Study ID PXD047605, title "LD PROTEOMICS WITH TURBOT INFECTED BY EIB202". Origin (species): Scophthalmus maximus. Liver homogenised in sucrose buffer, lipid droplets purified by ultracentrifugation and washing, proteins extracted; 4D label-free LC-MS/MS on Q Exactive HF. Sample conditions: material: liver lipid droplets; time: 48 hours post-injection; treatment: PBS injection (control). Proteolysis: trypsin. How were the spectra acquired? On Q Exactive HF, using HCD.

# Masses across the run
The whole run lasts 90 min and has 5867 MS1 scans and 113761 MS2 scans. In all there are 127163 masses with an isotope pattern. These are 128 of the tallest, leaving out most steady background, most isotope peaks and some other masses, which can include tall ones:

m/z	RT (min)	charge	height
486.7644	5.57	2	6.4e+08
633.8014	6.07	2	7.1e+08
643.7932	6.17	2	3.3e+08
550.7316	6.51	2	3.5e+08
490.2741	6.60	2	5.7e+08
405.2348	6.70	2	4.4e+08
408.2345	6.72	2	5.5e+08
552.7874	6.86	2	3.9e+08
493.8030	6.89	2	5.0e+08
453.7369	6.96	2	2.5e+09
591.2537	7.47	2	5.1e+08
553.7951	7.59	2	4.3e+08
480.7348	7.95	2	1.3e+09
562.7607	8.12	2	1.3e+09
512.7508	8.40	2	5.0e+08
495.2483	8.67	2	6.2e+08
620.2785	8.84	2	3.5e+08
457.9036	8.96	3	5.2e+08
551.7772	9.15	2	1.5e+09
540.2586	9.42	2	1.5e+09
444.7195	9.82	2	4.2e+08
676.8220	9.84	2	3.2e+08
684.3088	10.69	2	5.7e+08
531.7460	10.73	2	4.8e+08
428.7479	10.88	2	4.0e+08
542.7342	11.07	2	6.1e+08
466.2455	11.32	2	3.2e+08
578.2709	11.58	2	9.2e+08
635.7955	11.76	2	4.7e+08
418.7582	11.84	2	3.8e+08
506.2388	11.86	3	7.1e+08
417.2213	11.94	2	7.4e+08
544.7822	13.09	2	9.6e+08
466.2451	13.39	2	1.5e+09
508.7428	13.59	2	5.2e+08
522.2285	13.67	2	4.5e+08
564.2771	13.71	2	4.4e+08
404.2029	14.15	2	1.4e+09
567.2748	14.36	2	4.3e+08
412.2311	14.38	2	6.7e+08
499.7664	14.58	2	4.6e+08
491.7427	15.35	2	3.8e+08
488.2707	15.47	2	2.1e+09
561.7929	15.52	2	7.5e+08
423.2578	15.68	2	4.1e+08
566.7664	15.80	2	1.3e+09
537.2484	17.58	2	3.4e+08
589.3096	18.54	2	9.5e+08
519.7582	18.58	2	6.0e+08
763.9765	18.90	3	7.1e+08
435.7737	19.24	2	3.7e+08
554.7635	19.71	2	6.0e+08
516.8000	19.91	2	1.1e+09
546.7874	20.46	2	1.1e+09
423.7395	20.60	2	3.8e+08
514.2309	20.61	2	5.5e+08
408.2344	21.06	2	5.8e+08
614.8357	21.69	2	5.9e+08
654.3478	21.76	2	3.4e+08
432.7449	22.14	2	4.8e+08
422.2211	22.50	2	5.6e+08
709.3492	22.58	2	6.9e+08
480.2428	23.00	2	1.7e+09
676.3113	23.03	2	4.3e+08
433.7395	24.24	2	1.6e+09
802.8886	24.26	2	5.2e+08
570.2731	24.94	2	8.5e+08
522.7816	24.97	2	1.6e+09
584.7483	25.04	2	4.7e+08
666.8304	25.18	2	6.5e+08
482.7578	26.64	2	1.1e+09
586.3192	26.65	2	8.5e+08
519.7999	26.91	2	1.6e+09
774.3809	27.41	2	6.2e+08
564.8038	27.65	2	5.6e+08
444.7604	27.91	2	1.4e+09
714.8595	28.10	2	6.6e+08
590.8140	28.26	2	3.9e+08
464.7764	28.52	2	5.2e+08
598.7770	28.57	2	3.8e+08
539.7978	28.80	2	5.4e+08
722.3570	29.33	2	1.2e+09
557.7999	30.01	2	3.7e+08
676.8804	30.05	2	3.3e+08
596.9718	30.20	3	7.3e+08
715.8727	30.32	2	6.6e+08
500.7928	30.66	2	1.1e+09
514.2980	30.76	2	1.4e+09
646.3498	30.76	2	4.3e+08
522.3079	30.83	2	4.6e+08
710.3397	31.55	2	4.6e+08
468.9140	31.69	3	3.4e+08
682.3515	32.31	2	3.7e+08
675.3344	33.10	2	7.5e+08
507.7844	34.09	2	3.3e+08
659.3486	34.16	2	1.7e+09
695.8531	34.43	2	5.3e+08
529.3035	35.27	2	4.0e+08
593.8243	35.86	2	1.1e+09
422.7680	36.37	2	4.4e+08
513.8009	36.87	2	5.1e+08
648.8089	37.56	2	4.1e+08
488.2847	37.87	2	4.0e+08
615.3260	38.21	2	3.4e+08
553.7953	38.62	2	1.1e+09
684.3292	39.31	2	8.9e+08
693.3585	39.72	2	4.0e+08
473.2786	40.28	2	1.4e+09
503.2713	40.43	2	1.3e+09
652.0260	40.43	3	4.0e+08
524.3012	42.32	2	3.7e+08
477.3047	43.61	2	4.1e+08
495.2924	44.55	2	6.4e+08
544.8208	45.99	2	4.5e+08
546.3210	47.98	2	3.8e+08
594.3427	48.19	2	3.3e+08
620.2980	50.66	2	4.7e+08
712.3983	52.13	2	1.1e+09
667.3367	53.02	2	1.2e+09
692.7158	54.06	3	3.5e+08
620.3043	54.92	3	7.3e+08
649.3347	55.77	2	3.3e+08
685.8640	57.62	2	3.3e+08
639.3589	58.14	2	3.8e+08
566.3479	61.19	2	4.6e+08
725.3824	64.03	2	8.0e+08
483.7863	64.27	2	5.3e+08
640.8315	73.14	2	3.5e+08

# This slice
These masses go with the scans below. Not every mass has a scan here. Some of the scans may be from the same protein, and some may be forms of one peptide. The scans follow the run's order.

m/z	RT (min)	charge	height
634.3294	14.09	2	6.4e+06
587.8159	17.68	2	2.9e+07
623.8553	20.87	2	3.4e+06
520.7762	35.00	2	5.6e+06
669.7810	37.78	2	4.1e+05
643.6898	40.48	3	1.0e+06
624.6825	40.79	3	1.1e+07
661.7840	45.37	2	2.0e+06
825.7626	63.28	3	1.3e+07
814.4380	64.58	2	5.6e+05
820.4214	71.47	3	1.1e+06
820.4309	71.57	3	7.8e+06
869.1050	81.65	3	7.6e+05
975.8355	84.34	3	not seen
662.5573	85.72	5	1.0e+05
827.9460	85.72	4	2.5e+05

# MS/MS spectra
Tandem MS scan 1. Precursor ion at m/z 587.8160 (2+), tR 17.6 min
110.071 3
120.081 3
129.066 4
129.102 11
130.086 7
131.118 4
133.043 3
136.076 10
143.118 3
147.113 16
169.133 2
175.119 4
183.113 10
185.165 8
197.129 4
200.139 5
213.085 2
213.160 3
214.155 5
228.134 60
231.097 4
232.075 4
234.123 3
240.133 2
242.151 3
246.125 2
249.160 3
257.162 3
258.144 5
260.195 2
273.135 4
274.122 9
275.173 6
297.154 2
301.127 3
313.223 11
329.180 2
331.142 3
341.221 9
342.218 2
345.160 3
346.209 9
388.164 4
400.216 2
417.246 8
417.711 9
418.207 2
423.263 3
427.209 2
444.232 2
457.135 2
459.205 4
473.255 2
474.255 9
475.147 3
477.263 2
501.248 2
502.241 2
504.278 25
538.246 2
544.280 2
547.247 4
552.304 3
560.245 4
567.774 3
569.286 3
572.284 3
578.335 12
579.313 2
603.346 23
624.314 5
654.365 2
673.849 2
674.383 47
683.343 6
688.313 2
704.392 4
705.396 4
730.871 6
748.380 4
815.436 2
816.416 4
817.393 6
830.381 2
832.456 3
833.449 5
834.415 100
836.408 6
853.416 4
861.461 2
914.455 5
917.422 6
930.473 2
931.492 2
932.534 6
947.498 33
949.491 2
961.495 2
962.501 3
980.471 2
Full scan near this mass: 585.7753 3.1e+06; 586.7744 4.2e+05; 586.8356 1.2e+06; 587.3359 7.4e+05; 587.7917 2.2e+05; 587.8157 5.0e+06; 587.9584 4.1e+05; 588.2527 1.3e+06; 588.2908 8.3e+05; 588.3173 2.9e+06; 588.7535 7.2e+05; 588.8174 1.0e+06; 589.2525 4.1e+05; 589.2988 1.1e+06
Annotation:
ion	m/z
y1	147.113
y2	275.173
y3	346.209
y4	417.246
y5	504.278
y6	603.346
y7	674.383
y8	834.415
y8 2+	417.711
y9	947.498
y9 2+	474.255
y11 2+	552.304
b2	129.066
b3	228.134
b4	341.221
b5	501.248
b6	572.284
y1-H2O	129.102
y1-NH3	130.086
y2-H2O	257.162
y2-NH3	258.144
y3-NH3	329.180
y4-NH3	400.216
y8-NH3	817.393
y9-NH3	930.473
a3	200.139
a4	313.223
a5	473.255
int. VI-CO	185.165
int. VI	213.160
int. C(cam)A	232.075
int. IC(cam)-CO	246.125
int. IC(cam)	274.122
int. C(cam)AV	331.142
int. IC(cam)A	345.160
imm C(cam)	133.043
Rank 1: AGVIC(cam)AVSAAQK (99%)
Protein: Large ribosomal subunit protein uL6 (RPL9, A0A8D3AFH2)

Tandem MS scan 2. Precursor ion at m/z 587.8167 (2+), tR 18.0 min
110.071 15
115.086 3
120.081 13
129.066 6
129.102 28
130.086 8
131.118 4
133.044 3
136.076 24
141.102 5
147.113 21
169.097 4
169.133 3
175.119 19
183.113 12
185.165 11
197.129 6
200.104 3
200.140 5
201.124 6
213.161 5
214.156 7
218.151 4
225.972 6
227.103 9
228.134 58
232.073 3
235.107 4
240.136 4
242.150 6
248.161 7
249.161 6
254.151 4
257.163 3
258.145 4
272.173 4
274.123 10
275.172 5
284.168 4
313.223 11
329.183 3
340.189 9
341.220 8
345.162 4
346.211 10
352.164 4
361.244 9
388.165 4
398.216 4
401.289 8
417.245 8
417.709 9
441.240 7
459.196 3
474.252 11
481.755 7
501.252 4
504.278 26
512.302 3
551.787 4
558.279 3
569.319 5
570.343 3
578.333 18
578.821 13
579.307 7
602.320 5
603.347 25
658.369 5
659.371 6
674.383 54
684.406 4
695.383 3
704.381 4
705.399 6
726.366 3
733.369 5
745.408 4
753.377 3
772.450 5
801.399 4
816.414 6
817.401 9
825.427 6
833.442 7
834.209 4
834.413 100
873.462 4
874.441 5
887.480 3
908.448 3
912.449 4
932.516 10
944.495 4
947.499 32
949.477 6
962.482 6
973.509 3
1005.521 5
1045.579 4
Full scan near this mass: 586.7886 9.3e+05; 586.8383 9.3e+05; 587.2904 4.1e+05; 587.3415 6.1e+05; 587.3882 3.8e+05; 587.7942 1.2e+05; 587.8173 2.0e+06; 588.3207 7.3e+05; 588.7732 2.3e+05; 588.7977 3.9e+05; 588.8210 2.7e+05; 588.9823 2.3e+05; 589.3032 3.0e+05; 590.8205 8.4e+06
Same precursor as scan 1 and at about the same time. Recurring here: that scan's y4, y5, y6, y7, y8, y8 2+, y9 and y9 2+.
Annotation:
ion	m/z
y1	147.113
y2	275.172
y3	346.211
y4	417.245
y5	504.278
y6	603.347
y7	674.383
y8	834.413
y8 2+	417.709
y9	947.499
y9 2+	474.252
b2	129.066
b3	228.134
b4	341.220
b5	501.252
y1-H2O	129.102
y1-NH3	130.086
y2-H2O	257.163
y2-NH3	258.145
y3-NH3	329.183
a3	200.140
a4	313.223
parent-NH3 2+	579.307
int. VI-CO	185.165
int. AQ	200.104
int. VI	213.161
int. C(cam)A	232.073
int. IC(cam)	274.123
int. IC(cam)A	345.162
imm C(cam)	133.044
Rank 1: AGVIC(cam)AVSAAQK (99%)
Protein: Large ribosomal subunit protein uL6 (RPL9, A0A8D3AFH2)

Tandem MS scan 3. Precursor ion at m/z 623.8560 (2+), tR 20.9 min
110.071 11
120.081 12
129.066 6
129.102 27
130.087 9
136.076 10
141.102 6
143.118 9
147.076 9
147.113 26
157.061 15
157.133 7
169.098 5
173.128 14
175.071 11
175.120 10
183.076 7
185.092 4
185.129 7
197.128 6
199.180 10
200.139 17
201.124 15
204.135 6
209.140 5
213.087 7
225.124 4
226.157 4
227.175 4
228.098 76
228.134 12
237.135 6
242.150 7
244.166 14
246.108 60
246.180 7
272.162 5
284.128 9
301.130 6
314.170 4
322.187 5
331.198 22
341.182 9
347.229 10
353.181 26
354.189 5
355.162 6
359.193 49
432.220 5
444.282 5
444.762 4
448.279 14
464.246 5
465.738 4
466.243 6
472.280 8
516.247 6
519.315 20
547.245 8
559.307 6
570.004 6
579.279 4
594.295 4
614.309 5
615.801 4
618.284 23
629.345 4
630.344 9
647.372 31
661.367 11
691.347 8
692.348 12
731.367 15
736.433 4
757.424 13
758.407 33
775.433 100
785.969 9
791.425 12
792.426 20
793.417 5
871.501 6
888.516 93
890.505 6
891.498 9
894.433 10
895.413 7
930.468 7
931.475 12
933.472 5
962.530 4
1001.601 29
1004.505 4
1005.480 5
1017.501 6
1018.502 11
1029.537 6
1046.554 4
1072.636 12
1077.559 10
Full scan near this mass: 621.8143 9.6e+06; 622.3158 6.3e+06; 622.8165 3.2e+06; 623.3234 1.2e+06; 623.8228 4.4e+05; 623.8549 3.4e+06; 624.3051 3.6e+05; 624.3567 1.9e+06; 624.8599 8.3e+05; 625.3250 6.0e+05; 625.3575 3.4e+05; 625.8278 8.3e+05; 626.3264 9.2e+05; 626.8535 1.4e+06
Annotation:
ion	m/z
y1	147.113
y2	246.180
y3	347.229
y4	448.279
y5	519.315
y6	647.372
y7	775.433
y8	888.516
y8 2+	444.762
y9	1001.601
y10	1072.636
b2	175.071
b3	246.108
b4	359.193
b5	472.280
y1-H2O	129.102
y1-NH3	130.087
y6-NH3	630.344
y7-H2O	757.424
y7-NH3	758.407
b2-H2O	157.061
b3-H2O	228.098
b4-H2O	341.182
a2	147.076
a4	331.198
a5	444.282
int. AL-CO	157.133
int. TV-CO	173.128
int. AL	185.129
int. LI-CO	199.180
int. TV	201.124
int. LI	227.175
int. IQ	242.150
int. SAL	272.162
Rank 1: SSALIQQATTVK (99%)
Protein: Large ribosomal subunit protein uL6 (RPL9, A0A8D3AFH2)

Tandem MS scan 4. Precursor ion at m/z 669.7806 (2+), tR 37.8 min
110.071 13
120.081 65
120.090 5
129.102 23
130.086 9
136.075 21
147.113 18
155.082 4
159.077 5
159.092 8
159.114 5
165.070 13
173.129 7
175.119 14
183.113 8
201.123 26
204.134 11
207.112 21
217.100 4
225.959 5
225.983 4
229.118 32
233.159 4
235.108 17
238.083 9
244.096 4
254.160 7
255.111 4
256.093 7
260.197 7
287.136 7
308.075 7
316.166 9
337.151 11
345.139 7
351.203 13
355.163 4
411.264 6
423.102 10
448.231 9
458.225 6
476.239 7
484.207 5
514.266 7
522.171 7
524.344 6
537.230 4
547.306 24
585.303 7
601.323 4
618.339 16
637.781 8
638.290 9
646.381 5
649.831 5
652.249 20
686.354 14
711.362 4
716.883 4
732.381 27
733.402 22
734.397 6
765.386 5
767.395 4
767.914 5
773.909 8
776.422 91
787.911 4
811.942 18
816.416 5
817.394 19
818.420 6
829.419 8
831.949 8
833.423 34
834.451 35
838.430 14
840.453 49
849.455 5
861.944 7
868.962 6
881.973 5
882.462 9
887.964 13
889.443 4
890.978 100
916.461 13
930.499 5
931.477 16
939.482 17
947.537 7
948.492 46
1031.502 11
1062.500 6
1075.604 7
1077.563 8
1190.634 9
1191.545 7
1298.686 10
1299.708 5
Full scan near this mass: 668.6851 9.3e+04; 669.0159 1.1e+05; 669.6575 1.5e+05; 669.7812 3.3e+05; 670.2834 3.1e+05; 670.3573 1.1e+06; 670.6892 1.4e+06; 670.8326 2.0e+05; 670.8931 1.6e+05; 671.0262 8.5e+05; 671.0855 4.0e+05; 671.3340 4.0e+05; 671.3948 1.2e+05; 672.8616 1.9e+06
Annotation:
ion	m/z
y1	147.113
y2	204.134
y3	351.203
y4	514.266
y5	585.303
y6	686.354
y7	817.394
y8	916.461
y9	1031.502
b2	308.075
b3	423.102
b4	522.171
y1-H2O	129.102
y1-NH3	130.086
parent-CH4SO 2+	637.781
imm F	120.081
imm Y	136.075
Rank 1: M(ox)C(cam)DVMTAYFGK (99%)
Protein: AP-2 complex subunit mu (SMAX5B_006462, A0A2U9BJT9)
Likely interfering peptide: LDTGAPRPPATVTNAVSWR, 3+, precursor 670.36. Ions: y1 175.119, b2 229.118, y3 448.231, b5 458.225, y5 618.339, y6 732.381, y7 833.423, y12 1298.686

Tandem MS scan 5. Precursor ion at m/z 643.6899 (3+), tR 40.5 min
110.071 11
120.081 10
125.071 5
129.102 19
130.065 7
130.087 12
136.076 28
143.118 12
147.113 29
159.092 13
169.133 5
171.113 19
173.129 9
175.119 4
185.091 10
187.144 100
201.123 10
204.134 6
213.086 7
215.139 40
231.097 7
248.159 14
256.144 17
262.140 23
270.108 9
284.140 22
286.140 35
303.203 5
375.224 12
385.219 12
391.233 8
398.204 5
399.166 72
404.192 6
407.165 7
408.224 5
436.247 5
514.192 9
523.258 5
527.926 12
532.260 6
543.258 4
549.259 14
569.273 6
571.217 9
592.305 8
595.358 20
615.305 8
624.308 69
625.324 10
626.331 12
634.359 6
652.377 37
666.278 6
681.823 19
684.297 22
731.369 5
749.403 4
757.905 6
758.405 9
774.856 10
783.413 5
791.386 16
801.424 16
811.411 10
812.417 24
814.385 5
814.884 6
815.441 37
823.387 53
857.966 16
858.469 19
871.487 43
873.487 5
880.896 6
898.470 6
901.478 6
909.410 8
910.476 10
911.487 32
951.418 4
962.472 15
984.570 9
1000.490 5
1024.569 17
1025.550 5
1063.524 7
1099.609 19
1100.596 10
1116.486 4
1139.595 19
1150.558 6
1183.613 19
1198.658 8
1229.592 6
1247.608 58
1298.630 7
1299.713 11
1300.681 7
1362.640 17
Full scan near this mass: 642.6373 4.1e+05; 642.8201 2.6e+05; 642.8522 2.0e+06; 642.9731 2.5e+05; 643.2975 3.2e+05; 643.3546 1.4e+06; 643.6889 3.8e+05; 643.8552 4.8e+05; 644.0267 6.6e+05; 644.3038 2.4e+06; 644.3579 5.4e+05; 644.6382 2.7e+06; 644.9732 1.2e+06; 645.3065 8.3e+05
Annotation:
ion	m/z
y1	147.113
y3	375.224
y7	871.487
y7 2+	436.247
y8	984.570
y10	1198.658
y11	1299.713
y13 2+	757.905
y14 2+	801.424
y15 2+	857.966
b2	215.139
y1-H2O	129.102
y1-NH3	130.087
a2	187.144
int. PDK(cam)	398.204
y13 2+ isotope	758.405
y15 2+ isotope	858.469
Rank 1: TILSSQTVDIPDK(cam)VEVK (45%); alternatively TILSSQTVDIPD(cam)KVEVK (25%)
Localization is not certain.
Protein: a variant or close relative of Large ribosomal subunit protein uL6 (RPL9, A0A8D3AFH2), if the peptide is right

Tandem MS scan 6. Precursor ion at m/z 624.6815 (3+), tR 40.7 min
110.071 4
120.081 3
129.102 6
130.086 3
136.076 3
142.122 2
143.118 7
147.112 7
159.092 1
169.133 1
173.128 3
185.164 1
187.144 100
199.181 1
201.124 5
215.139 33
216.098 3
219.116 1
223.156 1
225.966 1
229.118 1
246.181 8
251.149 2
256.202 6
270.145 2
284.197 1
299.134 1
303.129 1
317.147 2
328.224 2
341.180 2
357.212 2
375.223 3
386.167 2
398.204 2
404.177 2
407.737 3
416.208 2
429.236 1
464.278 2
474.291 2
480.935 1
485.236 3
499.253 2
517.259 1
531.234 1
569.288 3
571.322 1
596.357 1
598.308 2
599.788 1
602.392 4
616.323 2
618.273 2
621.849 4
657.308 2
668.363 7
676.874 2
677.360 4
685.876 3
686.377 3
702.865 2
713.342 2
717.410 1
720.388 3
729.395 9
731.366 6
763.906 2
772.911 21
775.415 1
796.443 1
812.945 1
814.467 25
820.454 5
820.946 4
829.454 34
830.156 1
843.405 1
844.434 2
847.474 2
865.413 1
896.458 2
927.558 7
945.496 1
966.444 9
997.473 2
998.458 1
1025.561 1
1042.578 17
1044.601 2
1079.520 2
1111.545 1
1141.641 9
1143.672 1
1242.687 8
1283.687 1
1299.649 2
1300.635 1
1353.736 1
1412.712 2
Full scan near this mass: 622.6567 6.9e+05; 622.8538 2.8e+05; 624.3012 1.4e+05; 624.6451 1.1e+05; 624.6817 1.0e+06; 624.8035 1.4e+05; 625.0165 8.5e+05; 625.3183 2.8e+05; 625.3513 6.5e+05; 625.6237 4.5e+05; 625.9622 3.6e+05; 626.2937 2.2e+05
Annotation:
ion	m/z
y1	147.112
y2	246.181
y3	375.223
y4	474.291
y5	602.392
y6	717.410
y7	814.467
y7 2+	407.737
y8	927.558
y8 2+	464.278
y9	1042.578
y10	1141.641
y10 2+	571.322
y11	1242.687
y11 2+	621.849
y12 2+	685.876
y13 2+	729.395
y14 2+	772.911
y15 2+	829.454
b2	215.139
b3	328.224
b9	945.496
y1-H2O	129.102
y1-NH3	130.086
y3-H2O	357.212
y9-NH3	1025.561
y12-NH3	1353.736
y12-H2O 2+	676.874
y12-NH3 2+	677.360
y13-H2O 2+	720.388
y14-H2O 2+	763.906
y15-H2O 2+	820.454
y15-NH3 2+	820.946
a2	187.144
int. LS-CO	173.128
int. LS	201.124
int. SQ	216.098
int. DI	229.118
int. SQT-H2O	299.134
int. SSQ	303.129
int. SQT	317.147
int. PDK	341.180
int. SSQT	404.177
int. TVDI	429.236
int. PDKVE	569.288
int. PDKVEV	668.363
y12 2+ isotope	686.377
Rank 1: TILSSQTVDIPDKVEVK (99%)
Protein: a variant or close relative of Large ribosomal subunit protein uL6 (RPL9, A0A8D3AFH2)

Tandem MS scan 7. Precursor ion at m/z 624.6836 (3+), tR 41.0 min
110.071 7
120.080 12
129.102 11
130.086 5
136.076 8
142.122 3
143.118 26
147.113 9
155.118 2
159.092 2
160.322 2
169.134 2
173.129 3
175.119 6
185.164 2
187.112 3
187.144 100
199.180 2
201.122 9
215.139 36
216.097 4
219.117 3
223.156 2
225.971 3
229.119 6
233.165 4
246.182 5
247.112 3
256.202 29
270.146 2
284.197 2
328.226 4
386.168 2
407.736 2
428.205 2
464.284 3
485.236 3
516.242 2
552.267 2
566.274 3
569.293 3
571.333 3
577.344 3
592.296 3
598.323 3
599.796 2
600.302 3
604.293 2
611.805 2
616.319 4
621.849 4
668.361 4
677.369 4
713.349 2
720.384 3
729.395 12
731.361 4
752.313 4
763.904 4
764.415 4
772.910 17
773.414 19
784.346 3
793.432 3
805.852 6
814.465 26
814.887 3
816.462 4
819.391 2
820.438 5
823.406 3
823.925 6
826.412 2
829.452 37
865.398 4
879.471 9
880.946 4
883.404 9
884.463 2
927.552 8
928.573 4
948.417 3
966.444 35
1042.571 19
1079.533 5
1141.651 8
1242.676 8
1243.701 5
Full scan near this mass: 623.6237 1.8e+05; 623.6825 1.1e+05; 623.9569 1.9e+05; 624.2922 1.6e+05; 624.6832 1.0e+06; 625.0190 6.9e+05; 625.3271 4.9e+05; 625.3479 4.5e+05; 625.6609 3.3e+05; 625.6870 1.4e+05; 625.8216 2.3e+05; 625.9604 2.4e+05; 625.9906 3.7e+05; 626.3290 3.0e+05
Same precursor as scan 6 and at about the same time. The peaks in common include that scan's y9, y10, y10 2+, y11, y11 2+, y13 2+, y14 2+ and y15 2+.
Annotation:
ion	m/z
y1	147.113
y2	246.182
y7	814.465
y7 2+	407.736
y8	927.552
y8 2+	464.284
y9	1042.571
y10	1141.651
y10 2+	571.333
y11	1242.676
y11 2+	621.849
y13 2+	729.395
y14 2+	772.910
y15 2+	829.452
b2	215.139
b3	328.226
y1-H2O	129.102
y1-NH3	130.086
y12-NH3 2+	677.369
y13-H2O 2+	720.384
y14-H2O 2+	763.904
y15-H2O 2+	820.438
a2	187.144
int. LS-CO	173.129
int. LS	201.122
int. SQ	216.097
int. DI	229.119
int. PDKVE	569.293
int. PDKVEV	668.361
y14 2+ isotope	773.414
Rank 1: TILSSQTVDIPDKVEVK (99%)
Protein: a variant or close relative of Large ribosomal subunit protein uL6 (RPL9, A0A8D3AFH2)

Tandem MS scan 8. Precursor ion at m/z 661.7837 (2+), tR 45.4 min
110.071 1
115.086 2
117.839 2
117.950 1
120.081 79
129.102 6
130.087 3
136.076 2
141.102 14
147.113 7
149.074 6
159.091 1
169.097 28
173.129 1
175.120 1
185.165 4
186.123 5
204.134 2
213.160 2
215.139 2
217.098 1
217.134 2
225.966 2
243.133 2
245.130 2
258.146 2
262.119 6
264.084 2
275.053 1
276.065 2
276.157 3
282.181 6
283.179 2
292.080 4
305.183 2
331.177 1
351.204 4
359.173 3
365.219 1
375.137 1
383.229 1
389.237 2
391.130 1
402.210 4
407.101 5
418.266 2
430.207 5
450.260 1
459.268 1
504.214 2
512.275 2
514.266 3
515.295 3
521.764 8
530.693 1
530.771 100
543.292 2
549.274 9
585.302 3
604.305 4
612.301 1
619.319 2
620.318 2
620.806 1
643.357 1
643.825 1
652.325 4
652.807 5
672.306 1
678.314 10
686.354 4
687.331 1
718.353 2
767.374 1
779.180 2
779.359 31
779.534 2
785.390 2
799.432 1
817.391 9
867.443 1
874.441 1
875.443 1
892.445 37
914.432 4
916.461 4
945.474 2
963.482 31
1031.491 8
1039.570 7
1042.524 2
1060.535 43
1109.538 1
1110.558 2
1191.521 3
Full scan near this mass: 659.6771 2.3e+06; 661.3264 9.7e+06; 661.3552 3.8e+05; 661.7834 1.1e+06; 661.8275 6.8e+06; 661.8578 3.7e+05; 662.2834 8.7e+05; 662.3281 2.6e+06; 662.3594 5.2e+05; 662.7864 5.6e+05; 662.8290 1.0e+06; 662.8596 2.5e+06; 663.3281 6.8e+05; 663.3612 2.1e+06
Relative to scan 4, this peptide measures about 15.99 Da lighter. Shared peaks include scan 4's y2, y3, y4, y5, y6, y7, y8 and y9. Shifted by that mass: scan 4's b2 to 292.080, b3 to 407.101.
Annotation:
ion	m/z
y1	147.113
y2	204.134
y3	351.204
y4	514.266
y5	585.302
y6	686.354
y7	817.391
y8	916.461
y9	1031.491
y10	1191.521
b2	292.080
b3	407.101
y1-H2O	129.102
y1-NH3	130.087
y2-H2O	186.123
a2	264.084
imm F	120.081
imm Y	136.076
Rank 1: MC(cam)DVMTAYFGK (99%)
Protein: AP-2 complex subunit mu (SMAX5B_006462, A0A2U9BJT9)
Likely interfering peptide: GGFPALTEC(cam)LEK, 2+, precursor 661.33. Ions: b3 262.119, y2 276.157, b4 359.173, y3 389.237, b5 430.207, b6 543.292, y4 549.274, y5 678.314, y6 779.359, y7 892.445, y8 963.482, y9 1060.535

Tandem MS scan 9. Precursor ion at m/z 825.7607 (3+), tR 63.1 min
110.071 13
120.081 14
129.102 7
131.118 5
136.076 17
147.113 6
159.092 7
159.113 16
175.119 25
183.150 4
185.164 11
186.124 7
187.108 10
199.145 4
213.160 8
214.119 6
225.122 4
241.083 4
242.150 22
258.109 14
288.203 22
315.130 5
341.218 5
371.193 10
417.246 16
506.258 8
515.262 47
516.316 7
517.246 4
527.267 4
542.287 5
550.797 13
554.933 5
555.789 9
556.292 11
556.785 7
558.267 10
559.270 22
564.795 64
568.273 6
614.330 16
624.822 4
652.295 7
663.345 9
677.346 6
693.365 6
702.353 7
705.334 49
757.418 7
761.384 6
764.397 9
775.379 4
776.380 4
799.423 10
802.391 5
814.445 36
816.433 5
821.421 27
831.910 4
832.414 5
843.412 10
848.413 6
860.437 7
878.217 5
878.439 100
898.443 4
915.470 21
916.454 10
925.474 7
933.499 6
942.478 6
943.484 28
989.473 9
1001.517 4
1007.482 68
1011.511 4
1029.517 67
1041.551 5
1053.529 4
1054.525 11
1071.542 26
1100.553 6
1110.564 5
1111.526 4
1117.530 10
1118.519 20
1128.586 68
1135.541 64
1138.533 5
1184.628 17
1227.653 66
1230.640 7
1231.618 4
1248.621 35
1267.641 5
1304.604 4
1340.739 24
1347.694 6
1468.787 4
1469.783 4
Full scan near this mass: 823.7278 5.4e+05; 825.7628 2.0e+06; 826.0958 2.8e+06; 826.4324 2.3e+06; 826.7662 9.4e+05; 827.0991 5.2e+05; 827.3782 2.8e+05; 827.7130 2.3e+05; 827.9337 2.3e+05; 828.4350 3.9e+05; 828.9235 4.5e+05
Annotation:
ion	m/z
y1	175.119
y2	288.203
y3	417.246
y4	516.316
y5	663.345
y6	764.397
y7	821.421
y8	878.439
y9	1007.482
y10	1135.541
y10 2+	568.273
y11	1248.621
y11 2+	624.822
y12	1347.694
b2	187.108
b5	558.267
b6	705.334
b7	802.391
b8	915.470
b9	1029.517
b9 2+	515.262
b10	1128.586
b10 2+	564.795
b11	1227.653
b11 2+	614.330
b12	1340.739
b13	1468.787
b14 2+	799.423
y7-CH4SO	757.418
y8-CH4SO	814.445
y8-H2O	860.437
y9-CH4SO	943.484
y9-H2O	989.473
y10-CH4SO	1071.542
y10-H2O	1117.530
y10-NH3	1118.519
y10-H2O 2+	559.270
y11-CH4SO	1184.628
b9-H2O	1011.511
b9-H2O 2+	506.258
b10-H2O	1110.564
b10-H2O 2+	555.789
a2	159.113
a9	1001.517
int. VI-CO	185.164
int. NV-CO	186.124
int. VV	199.145
int. VI	213.160
int. NV	214.119
int. IQ	242.150
int. QE	258.109
int. QEG	315.130
int. VIQ	341.218
int. IQE	371.193
imm H	110.071
imm F	120.081
imm Y	136.076
b10-H2O 2+ isotope	556.292
b13 isotope	1469.783
Rank 1: SVYAHFPINVVIQEGGTM(ox)VEIR (99%)
Protein: Large ribosomal subunit protein uL6 (RPL9, A0A8D3AFH2)

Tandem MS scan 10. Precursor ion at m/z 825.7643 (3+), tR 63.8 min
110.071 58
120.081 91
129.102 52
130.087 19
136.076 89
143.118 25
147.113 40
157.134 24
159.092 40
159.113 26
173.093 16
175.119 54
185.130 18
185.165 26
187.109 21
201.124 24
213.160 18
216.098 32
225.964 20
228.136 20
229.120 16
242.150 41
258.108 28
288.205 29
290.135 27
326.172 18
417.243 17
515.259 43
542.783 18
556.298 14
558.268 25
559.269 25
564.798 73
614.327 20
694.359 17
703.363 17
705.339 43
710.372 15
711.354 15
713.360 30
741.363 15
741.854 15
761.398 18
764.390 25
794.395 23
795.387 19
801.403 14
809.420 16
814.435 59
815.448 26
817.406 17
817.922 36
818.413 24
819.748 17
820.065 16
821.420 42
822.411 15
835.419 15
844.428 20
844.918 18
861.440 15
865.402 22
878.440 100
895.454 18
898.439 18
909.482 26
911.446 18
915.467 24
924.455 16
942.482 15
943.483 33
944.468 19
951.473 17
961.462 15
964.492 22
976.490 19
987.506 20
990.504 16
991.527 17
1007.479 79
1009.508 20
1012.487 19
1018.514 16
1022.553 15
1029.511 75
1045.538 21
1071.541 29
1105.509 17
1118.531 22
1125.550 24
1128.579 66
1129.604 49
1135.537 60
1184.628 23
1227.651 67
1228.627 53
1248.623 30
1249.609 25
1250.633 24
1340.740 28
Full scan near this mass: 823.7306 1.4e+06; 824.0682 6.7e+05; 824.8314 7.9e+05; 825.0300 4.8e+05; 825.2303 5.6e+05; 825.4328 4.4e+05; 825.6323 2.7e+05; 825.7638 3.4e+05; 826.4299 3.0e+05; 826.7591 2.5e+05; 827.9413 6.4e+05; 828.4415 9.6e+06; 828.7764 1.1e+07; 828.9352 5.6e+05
The same precursor as scan 9. Recurring here: that scan's y2, y3, y6, y7, y8, y9, y10 and y11.
Annotation:
ion	m/z
y1	175.119
y2	288.205
y3	417.243
y6	764.390
y7	821.420
y8	878.440
y9	1007.479
y10	1135.537
y11	1248.623
b2	187.109
b5	558.268
b6	705.339
b8	915.467
b9	1029.511
b9 2+	515.259
b10	1128.579
b10 2+	564.798
b11	1227.651
b11 2+	614.327
b12	1340.740
y9-CH4SO	943.483
y10-CH4SO	1071.541
y10-NH3	1118.531
y10-H2O 2+	559.269
y11-CH4SO	1184.628
b9-NH3	1012.487
b17-NH3 2+	898.439
a2	159.113
parent-H2O 3+	819.748
int. VI-CO	185.165
int. VE-CO	201.124
int. VI	213.160
int. GGT	216.098
int. IN	228.136
int. VE	229.120
int. IQ	242.150
int. QE	258.108
imm H	110.071
imm F	120.081
imm Y	136.076
Rank 1: SVYAHFPINVVIQEGGTM(ox)VEIR (99%)
Protein: Large ribosomal subunit protein uL6 (RPL9, A0A8D3AFH2)

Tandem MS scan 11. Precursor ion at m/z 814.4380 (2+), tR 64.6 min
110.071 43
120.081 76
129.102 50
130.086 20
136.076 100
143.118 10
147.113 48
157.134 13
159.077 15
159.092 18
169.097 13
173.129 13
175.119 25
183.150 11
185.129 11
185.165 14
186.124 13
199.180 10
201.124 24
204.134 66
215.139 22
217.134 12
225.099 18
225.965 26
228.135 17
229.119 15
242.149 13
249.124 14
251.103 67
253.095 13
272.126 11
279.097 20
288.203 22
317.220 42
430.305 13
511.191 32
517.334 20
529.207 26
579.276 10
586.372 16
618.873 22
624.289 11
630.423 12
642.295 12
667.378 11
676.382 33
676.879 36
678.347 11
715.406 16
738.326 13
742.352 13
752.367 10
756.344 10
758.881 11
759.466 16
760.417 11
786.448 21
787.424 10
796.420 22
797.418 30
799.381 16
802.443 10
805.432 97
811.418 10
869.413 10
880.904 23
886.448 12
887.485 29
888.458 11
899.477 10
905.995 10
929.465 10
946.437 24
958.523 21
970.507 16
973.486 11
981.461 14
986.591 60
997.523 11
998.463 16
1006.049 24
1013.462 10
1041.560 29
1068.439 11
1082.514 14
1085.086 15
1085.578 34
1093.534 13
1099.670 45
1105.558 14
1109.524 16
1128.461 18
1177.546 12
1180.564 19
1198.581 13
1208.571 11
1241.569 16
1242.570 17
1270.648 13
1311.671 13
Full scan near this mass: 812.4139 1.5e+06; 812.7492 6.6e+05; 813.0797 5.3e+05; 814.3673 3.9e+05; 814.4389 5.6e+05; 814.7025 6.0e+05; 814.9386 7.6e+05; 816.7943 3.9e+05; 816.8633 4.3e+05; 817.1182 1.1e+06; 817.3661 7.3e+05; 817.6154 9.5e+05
Annotation:
ion	m/z
y1	147.113
y2	204.134
y3	317.220
y4	430.305
y5	517.334
y6	630.423
y7	759.466
y9	986.591
y10	1099.670
y11 2+	618.873
y12 2+	676.382
b4	529.207
b5	642.295
b6	756.344
b7	869.413
b8	998.463
b10	1198.581
b11	1311.671
y1-H2O	129.102
y1-NH3	130.086
y2-H2O	186.124
y12-H2O 2+	667.378
b4-H2O	511.191
b5-H2O	624.289
b6-H2O	738.326
b9-H2O	1093.534
b10-H2O	1180.564
a2	249.124
parent-H2O 2+	805.432
imm H	110.071
imm F	120.081
y12 2+ isotope	676.879
Rank 1: EFN(deam)HINLELSLLGK (99%)
Protein: Large ribosomal subunit protein uL6 (RPL9, A0A8D3AFH2)

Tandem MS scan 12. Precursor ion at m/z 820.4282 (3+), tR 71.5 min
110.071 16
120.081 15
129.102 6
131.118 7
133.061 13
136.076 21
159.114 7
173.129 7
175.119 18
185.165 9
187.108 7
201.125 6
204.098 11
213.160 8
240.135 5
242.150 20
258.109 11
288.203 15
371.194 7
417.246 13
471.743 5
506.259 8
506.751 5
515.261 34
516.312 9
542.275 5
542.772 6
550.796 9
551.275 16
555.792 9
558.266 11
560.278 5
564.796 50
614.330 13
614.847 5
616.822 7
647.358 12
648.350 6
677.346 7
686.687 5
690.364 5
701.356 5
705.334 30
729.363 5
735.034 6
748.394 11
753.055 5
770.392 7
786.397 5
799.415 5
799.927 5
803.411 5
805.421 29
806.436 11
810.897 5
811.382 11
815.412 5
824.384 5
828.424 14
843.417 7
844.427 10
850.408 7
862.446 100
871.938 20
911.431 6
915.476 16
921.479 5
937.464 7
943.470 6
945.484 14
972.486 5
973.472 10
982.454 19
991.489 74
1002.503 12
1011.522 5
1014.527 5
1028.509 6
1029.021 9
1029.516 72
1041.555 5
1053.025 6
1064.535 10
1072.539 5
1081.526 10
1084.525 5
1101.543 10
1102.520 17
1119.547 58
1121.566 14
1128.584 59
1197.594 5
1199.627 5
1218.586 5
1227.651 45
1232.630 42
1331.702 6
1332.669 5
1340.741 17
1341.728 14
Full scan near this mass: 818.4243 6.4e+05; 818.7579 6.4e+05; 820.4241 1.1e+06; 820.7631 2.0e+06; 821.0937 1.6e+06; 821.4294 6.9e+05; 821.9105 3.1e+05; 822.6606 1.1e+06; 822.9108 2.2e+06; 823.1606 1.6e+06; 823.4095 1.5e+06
Against scan 9, the neutral mass is about 16.00 Da lighter. Shared peaks include that scan's b11, b11 2+, b12, b14 2+, y1, y2, y3 and y4. Shifted by that mass: scan 9's y5 to 647.358, y6 to 748.394, y7 to 805.421, y8 to 862.446, y9 to 991.489.
Annotation:
ion	m/z
y1	175.119
y2	288.203
y3	417.246
y4	516.312
y5	647.358
y6	748.394
y7	805.421
y8	862.446
y9	991.489
y10	1119.547
y10 2+	560.278
y11	1232.630
y11 2+	616.822
y12	1331.702
b2	187.108
b5	558.266
b6	705.334
b8	915.476
b9	1029.516
b9 2+	515.261
b10	1128.584
b10 2+	564.796
b11	1227.651
b11 2+	614.330
b12	1340.741
b14 2+	799.415
b18 2+	972.486
y8-H2O	844.427
y9-H2O	973.472
y10-H2O	1101.543
y10-NH3	1102.520
y10-H2O 2+	551.275
b9-H2O 2+	506.259
b9-NH3 2+	506.751
b10-H2O 2+	555.792
a2	159.114
int. VI-CO	185.165
int. VI	213.160
int. IQ	242.150
int. QE	258.109
int. IQE	371.194
imm H	110.071
imm F	120.081
imm Y	136.076
Rank 1: SVYAHFPINVVIQEGGTMVEIR (99%)
Protein: Large ribosomal subunit protein uL6 (RPL9, A0A8D3AFH2)

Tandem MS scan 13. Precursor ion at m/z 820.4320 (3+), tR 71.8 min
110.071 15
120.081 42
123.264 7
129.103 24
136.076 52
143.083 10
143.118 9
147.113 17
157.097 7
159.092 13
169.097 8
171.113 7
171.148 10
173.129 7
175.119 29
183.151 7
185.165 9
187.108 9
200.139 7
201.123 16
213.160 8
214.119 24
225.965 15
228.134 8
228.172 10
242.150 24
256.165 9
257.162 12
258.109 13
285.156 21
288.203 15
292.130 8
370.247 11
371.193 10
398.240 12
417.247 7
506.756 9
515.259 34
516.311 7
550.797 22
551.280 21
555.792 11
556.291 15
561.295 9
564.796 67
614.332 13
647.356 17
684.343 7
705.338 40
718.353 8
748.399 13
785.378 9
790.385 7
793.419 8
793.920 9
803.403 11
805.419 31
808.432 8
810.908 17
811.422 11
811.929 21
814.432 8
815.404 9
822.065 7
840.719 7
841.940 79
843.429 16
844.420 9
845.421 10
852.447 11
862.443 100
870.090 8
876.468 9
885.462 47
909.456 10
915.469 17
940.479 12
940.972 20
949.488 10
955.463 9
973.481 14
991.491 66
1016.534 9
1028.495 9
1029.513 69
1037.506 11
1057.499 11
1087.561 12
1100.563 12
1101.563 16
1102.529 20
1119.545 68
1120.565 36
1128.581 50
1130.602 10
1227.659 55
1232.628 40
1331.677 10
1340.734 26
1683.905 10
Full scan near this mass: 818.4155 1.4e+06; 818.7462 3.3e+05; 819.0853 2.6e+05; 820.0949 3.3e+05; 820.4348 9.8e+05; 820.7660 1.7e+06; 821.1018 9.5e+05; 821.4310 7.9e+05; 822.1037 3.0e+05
Same precursor as scan 12 and at about the same time. Shared peaks include that scan's y5, y6, y7, y8, y9, y10, y11 and y12.
Annotation:
ion	m/z
y1	175.119
y2	288.203
y3	417.247
y4	516.311
y5	647.356
y6	748.399
y7	805.419
y8	862.443
y9	991.491
y10	1119.545
y11	1232.628
y12	1331.677
b2	187.108
b6	705.338
b8	915.469
b9	1029.513
b9 2+	515.259
b10	1128.581
b10 2+	564.796
b11	1227.659
b11 2+	614.332
b12	1340.734
y8-H2O	844.420
y8-NH3	845.421
y9-H2O	973.481
y10-NH3	1102.529
y10-H2O 2+	551.280
b2-H2O	169.097
b9-NH3 2+	506.756
b10-H2O 2+	555.792
b10-NH3 2+	556.291
parent-H2O 3+	814.432
int. VI-CO	185.165
int. IN-CO	200.139
int. VI	213.160
int. NV	214.119
int. IN	228.134
int. IQ	242.150
int. QE	258.109
int. IQE	371.193
imm H	110.071
imm F	120.081
imm Y	136.076
Rank 1: SVYAHFPINVVIQEGGTMVEIR (99%)
Protein: Large ribosomal subunit protein uL6 (RPL9, A0A8D3AFH2)

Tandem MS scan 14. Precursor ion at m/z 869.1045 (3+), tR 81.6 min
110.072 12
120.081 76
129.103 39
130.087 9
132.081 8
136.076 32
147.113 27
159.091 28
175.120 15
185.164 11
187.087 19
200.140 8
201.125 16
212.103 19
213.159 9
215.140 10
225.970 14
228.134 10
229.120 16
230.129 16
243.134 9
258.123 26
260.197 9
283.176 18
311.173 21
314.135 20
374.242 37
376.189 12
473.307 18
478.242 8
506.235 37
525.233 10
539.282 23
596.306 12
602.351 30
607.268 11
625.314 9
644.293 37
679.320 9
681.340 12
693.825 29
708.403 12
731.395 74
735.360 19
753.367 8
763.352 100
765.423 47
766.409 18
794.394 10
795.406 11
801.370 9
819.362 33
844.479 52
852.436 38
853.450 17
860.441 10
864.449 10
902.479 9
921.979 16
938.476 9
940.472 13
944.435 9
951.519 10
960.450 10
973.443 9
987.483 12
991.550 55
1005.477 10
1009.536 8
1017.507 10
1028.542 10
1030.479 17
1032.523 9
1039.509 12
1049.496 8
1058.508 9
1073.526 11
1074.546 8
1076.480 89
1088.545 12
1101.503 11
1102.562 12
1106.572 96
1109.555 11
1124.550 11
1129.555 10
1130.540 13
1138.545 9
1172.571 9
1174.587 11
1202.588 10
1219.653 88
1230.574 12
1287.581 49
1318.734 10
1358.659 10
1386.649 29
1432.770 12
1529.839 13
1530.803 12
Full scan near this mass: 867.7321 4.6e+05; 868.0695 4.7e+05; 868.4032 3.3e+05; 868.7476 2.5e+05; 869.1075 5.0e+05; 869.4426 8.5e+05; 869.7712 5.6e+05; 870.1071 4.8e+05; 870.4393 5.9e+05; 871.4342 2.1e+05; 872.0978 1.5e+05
Annotation:
ion	m/z
y1	147.113
y2	260.197
y3	374.242
y4	473.307
y5	602.351
y6	731.395
y7	844.479
y8	991.550
y9	1106.572
y10	1219.653
y11	1318.734
y13	1432.770
y14	1529.839
y14 2+	765.423
y17 2+	921.979
y22 2+	1174.587
b2	258.123
b5	607.268
b7	763.352
b10	1076.480
b12	1230.574
b13	1287.581
b13 2+	644.293
b14	1386.649
b14 2+	693.825
y1-H2O	129.103
y1-NH3	130.087
y9-H2O	1088.545
y16-H2O 2+	864.449
a2	230.129
a7	735.360
a14	1358.659
int. VL-CO	185.164
int. NL-CO	200.140
int. LD-CO	201.125
int. PGG	212.103
int. VL	213.159
int. LE-CO	215.140
int. NL	228.134
int. LD	229.120
int. LE	243.134
int. PGGV	311.173
int. PTD	314.135
int. LDF	376.189
int. PDHGV	506.235
int. PTDPGG	525.233
int. PGGVLD	539.282
imm H	110.072
imm F	120.081
imm W	159.091
Rank 1: AWPDHGVPTDPGGVLDFLEEVNLK (99%)
Protein: protein-tyrosine-phosphatase (F2P81_002609, A0A6A4TR54)

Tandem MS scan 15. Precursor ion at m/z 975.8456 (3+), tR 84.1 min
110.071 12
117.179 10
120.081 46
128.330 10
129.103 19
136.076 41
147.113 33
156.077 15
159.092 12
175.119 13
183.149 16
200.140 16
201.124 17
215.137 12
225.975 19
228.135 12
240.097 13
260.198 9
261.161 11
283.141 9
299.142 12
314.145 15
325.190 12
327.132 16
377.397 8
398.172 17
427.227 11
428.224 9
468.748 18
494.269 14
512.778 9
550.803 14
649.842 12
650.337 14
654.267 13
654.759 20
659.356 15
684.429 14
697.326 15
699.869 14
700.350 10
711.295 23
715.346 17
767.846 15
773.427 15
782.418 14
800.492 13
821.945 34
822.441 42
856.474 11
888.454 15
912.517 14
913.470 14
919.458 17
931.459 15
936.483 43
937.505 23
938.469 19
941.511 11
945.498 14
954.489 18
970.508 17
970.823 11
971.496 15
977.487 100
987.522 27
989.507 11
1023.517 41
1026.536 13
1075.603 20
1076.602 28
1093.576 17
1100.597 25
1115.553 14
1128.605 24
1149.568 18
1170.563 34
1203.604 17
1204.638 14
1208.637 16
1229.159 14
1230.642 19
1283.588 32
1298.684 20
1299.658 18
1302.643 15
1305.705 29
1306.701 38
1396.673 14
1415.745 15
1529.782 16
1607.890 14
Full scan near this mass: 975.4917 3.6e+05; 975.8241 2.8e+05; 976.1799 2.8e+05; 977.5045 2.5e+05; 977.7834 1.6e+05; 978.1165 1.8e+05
Annotation:
ion	m/z
y1	156.077
y3	314.145
y4	427.227
y9	936.483
y9 2+	468.748
y10	1023.517
y11	1170.563
y17 2+	913.470
b6	773.427
b7	888.454
b8	987.522
b8 2+	494.269
b9	1100.597
b9 2+	550.803
b12	1415.745
b13	1529.782
b14 2+	821.945
b23 2+	1306.701
y9-NH3	919.458
b8-NH3	970.508
b11-H2O	1298.684
b11-NH3	1299.658
b11-H2O 2+	649.842
b11-NH3 2+	650.337
b12-NH3 2+	699.869
int. PQG	283.141
imm H	110.071
imm F	120.081
b14 2+ isotope	822.441
Rank 1: RNELFLDVLESVNLLM(ox)SPQGQVLSAH (99%)
Protein: AP-2 complex subunit mu (SMAX5B_006462, A0A2U9BJT9)

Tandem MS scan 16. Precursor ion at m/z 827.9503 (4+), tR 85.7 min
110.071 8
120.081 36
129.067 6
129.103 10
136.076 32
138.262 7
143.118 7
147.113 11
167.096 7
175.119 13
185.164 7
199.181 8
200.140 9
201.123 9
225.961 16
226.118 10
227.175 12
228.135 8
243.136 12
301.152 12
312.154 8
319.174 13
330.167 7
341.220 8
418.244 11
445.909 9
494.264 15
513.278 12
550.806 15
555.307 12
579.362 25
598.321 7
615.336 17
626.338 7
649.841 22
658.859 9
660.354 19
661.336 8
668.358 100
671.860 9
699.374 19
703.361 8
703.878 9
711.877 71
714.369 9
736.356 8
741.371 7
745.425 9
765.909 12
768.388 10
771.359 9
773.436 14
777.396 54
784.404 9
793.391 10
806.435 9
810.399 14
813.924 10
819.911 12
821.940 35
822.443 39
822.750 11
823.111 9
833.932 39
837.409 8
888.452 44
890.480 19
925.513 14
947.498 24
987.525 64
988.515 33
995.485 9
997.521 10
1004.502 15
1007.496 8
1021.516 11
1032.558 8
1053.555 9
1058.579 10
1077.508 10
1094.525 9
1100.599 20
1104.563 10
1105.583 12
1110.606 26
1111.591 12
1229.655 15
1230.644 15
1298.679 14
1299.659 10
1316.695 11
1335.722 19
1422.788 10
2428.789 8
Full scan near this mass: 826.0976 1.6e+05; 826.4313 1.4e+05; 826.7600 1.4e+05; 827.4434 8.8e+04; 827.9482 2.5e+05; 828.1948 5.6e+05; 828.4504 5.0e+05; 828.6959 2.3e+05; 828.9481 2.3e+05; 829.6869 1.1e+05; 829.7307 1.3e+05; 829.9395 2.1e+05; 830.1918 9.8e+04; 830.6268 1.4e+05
Against scan 15, this peptide measures about 383.26 Da heavier. The peaks in common include that scan's b6, b7, b8, b8 2+, b9, b9 2+ and b14 2+.
Annotation:
ion	m/z
y1	175.119
y3	319.174
y4	418.244
y5	555.307
y6	626.338
y9	925.513
y11	1110.606
y13	1335.722
y13 2+	668.358
y13 3+	445.909
y14 2+	711.877
y15 2+	777.396
y16 2+	833.932
y17 2+	890.480
y18 2+	947.498
b4	513.278
b5	660.354
b6	773.436
b7	888.452
b8	987.525
b8 2+	494.264
b9	1100.599
b9 2+	550.806
b10	1229.655
b10 2+	615.336
b11	1316.695
b14 2+	821.940
b23 2+	1298.679
b27 3+	997.521
y14-NH3 2+	703.361
y15-H2O 2+	768.388
y19-NH3 2+	988.515
b11-NH3	1299.659
b11-H2O 2+	649.841
b12-H2O 2+	699.374
int. LL-CO	199.181
int. NL-CO	200.140
int. LS	201.123
int. PQ	226.118
int. LL	227.175
int. NL	228.135
int. SVN	301.152
int. LES-H2O	312.154
int. LES	330.167
int. NLL	341.220
imm H	110.071
imm F	120.081
b14 2+ isotope	822.443
Rank 1: RNELFLDVLESVNLLMSPQGQVLSAHVSGR (90%)
Protein: AP-2 complex subunit mu (SMAX5B_006462, A0A2U9BJT9)

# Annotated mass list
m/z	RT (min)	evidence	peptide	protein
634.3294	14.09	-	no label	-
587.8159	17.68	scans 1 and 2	AGVIC(cam)AVSAAQK	RPL9
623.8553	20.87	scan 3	SSALIQQATTVK	RPL9
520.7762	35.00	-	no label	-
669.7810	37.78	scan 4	M(ox)C(cam)DVMTAYFGK	AP-2 complex subunit mu (A0A2U9BJT9)
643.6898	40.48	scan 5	TILSSQTVDIPDK(cam)VEVK (only a guess)	a variant or close relative of RPL9, if the peptide is right
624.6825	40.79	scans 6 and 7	TILSSQTVDIPDKVEVK	a variant or close relative of RPL9
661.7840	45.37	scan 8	MC(cam)DVMTAYFGK	AP-2 complex subunit mu (A0A2U9BJT9)
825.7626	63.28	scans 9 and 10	SVYAHFPINVVIQEGGTM(ox)VEIR	RPL9
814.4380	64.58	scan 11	EFN(deam)HINLELSLLGK	RPL9
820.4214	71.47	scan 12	SVYAHFPINVVIQEGGTMVEIR	RPL9
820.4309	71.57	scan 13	SVYAHFPINVVIQEGGTMVEIR	RPL9
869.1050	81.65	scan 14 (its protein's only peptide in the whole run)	AWPDHGVPTDPGGVLDFLEEVNLK	protein-tyrosine-phosphatase (A0A6A4TR54) (rests on one peptide)
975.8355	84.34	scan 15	RNELFLDVLESVNLLM(ox)SPQGQVLSAH	AP-2 complex subunit mu (A0A2U9BJT9)
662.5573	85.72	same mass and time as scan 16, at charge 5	RNELFLDVLESVNLLMSPQGQVLSAHVSGR	AP-2 complex subunit mu (A0A2U9BJT9)
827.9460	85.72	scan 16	RNELFLDVLESVNLLMSPQGQVLSAHVSGR	AP-2 complex subunit mu (A0A2U9BJT9)

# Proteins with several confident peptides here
- Scans 1, 2, 3, 6, 7, 9, 10, 11, 12 and 13: 5 peptides of Large ribosomal subunit protein uL6 (RPL9, A0A8D3AFH2) or of its close relatives. Scan 5 may belong here too.
- Scans 4, 8, 15 and 16: 3 peptides of AP-2 complex subunit mu (SMAX5B_006462, A0A2U9BJT9). These scans cover residues 85-95 and 170-199 of its 436 residues.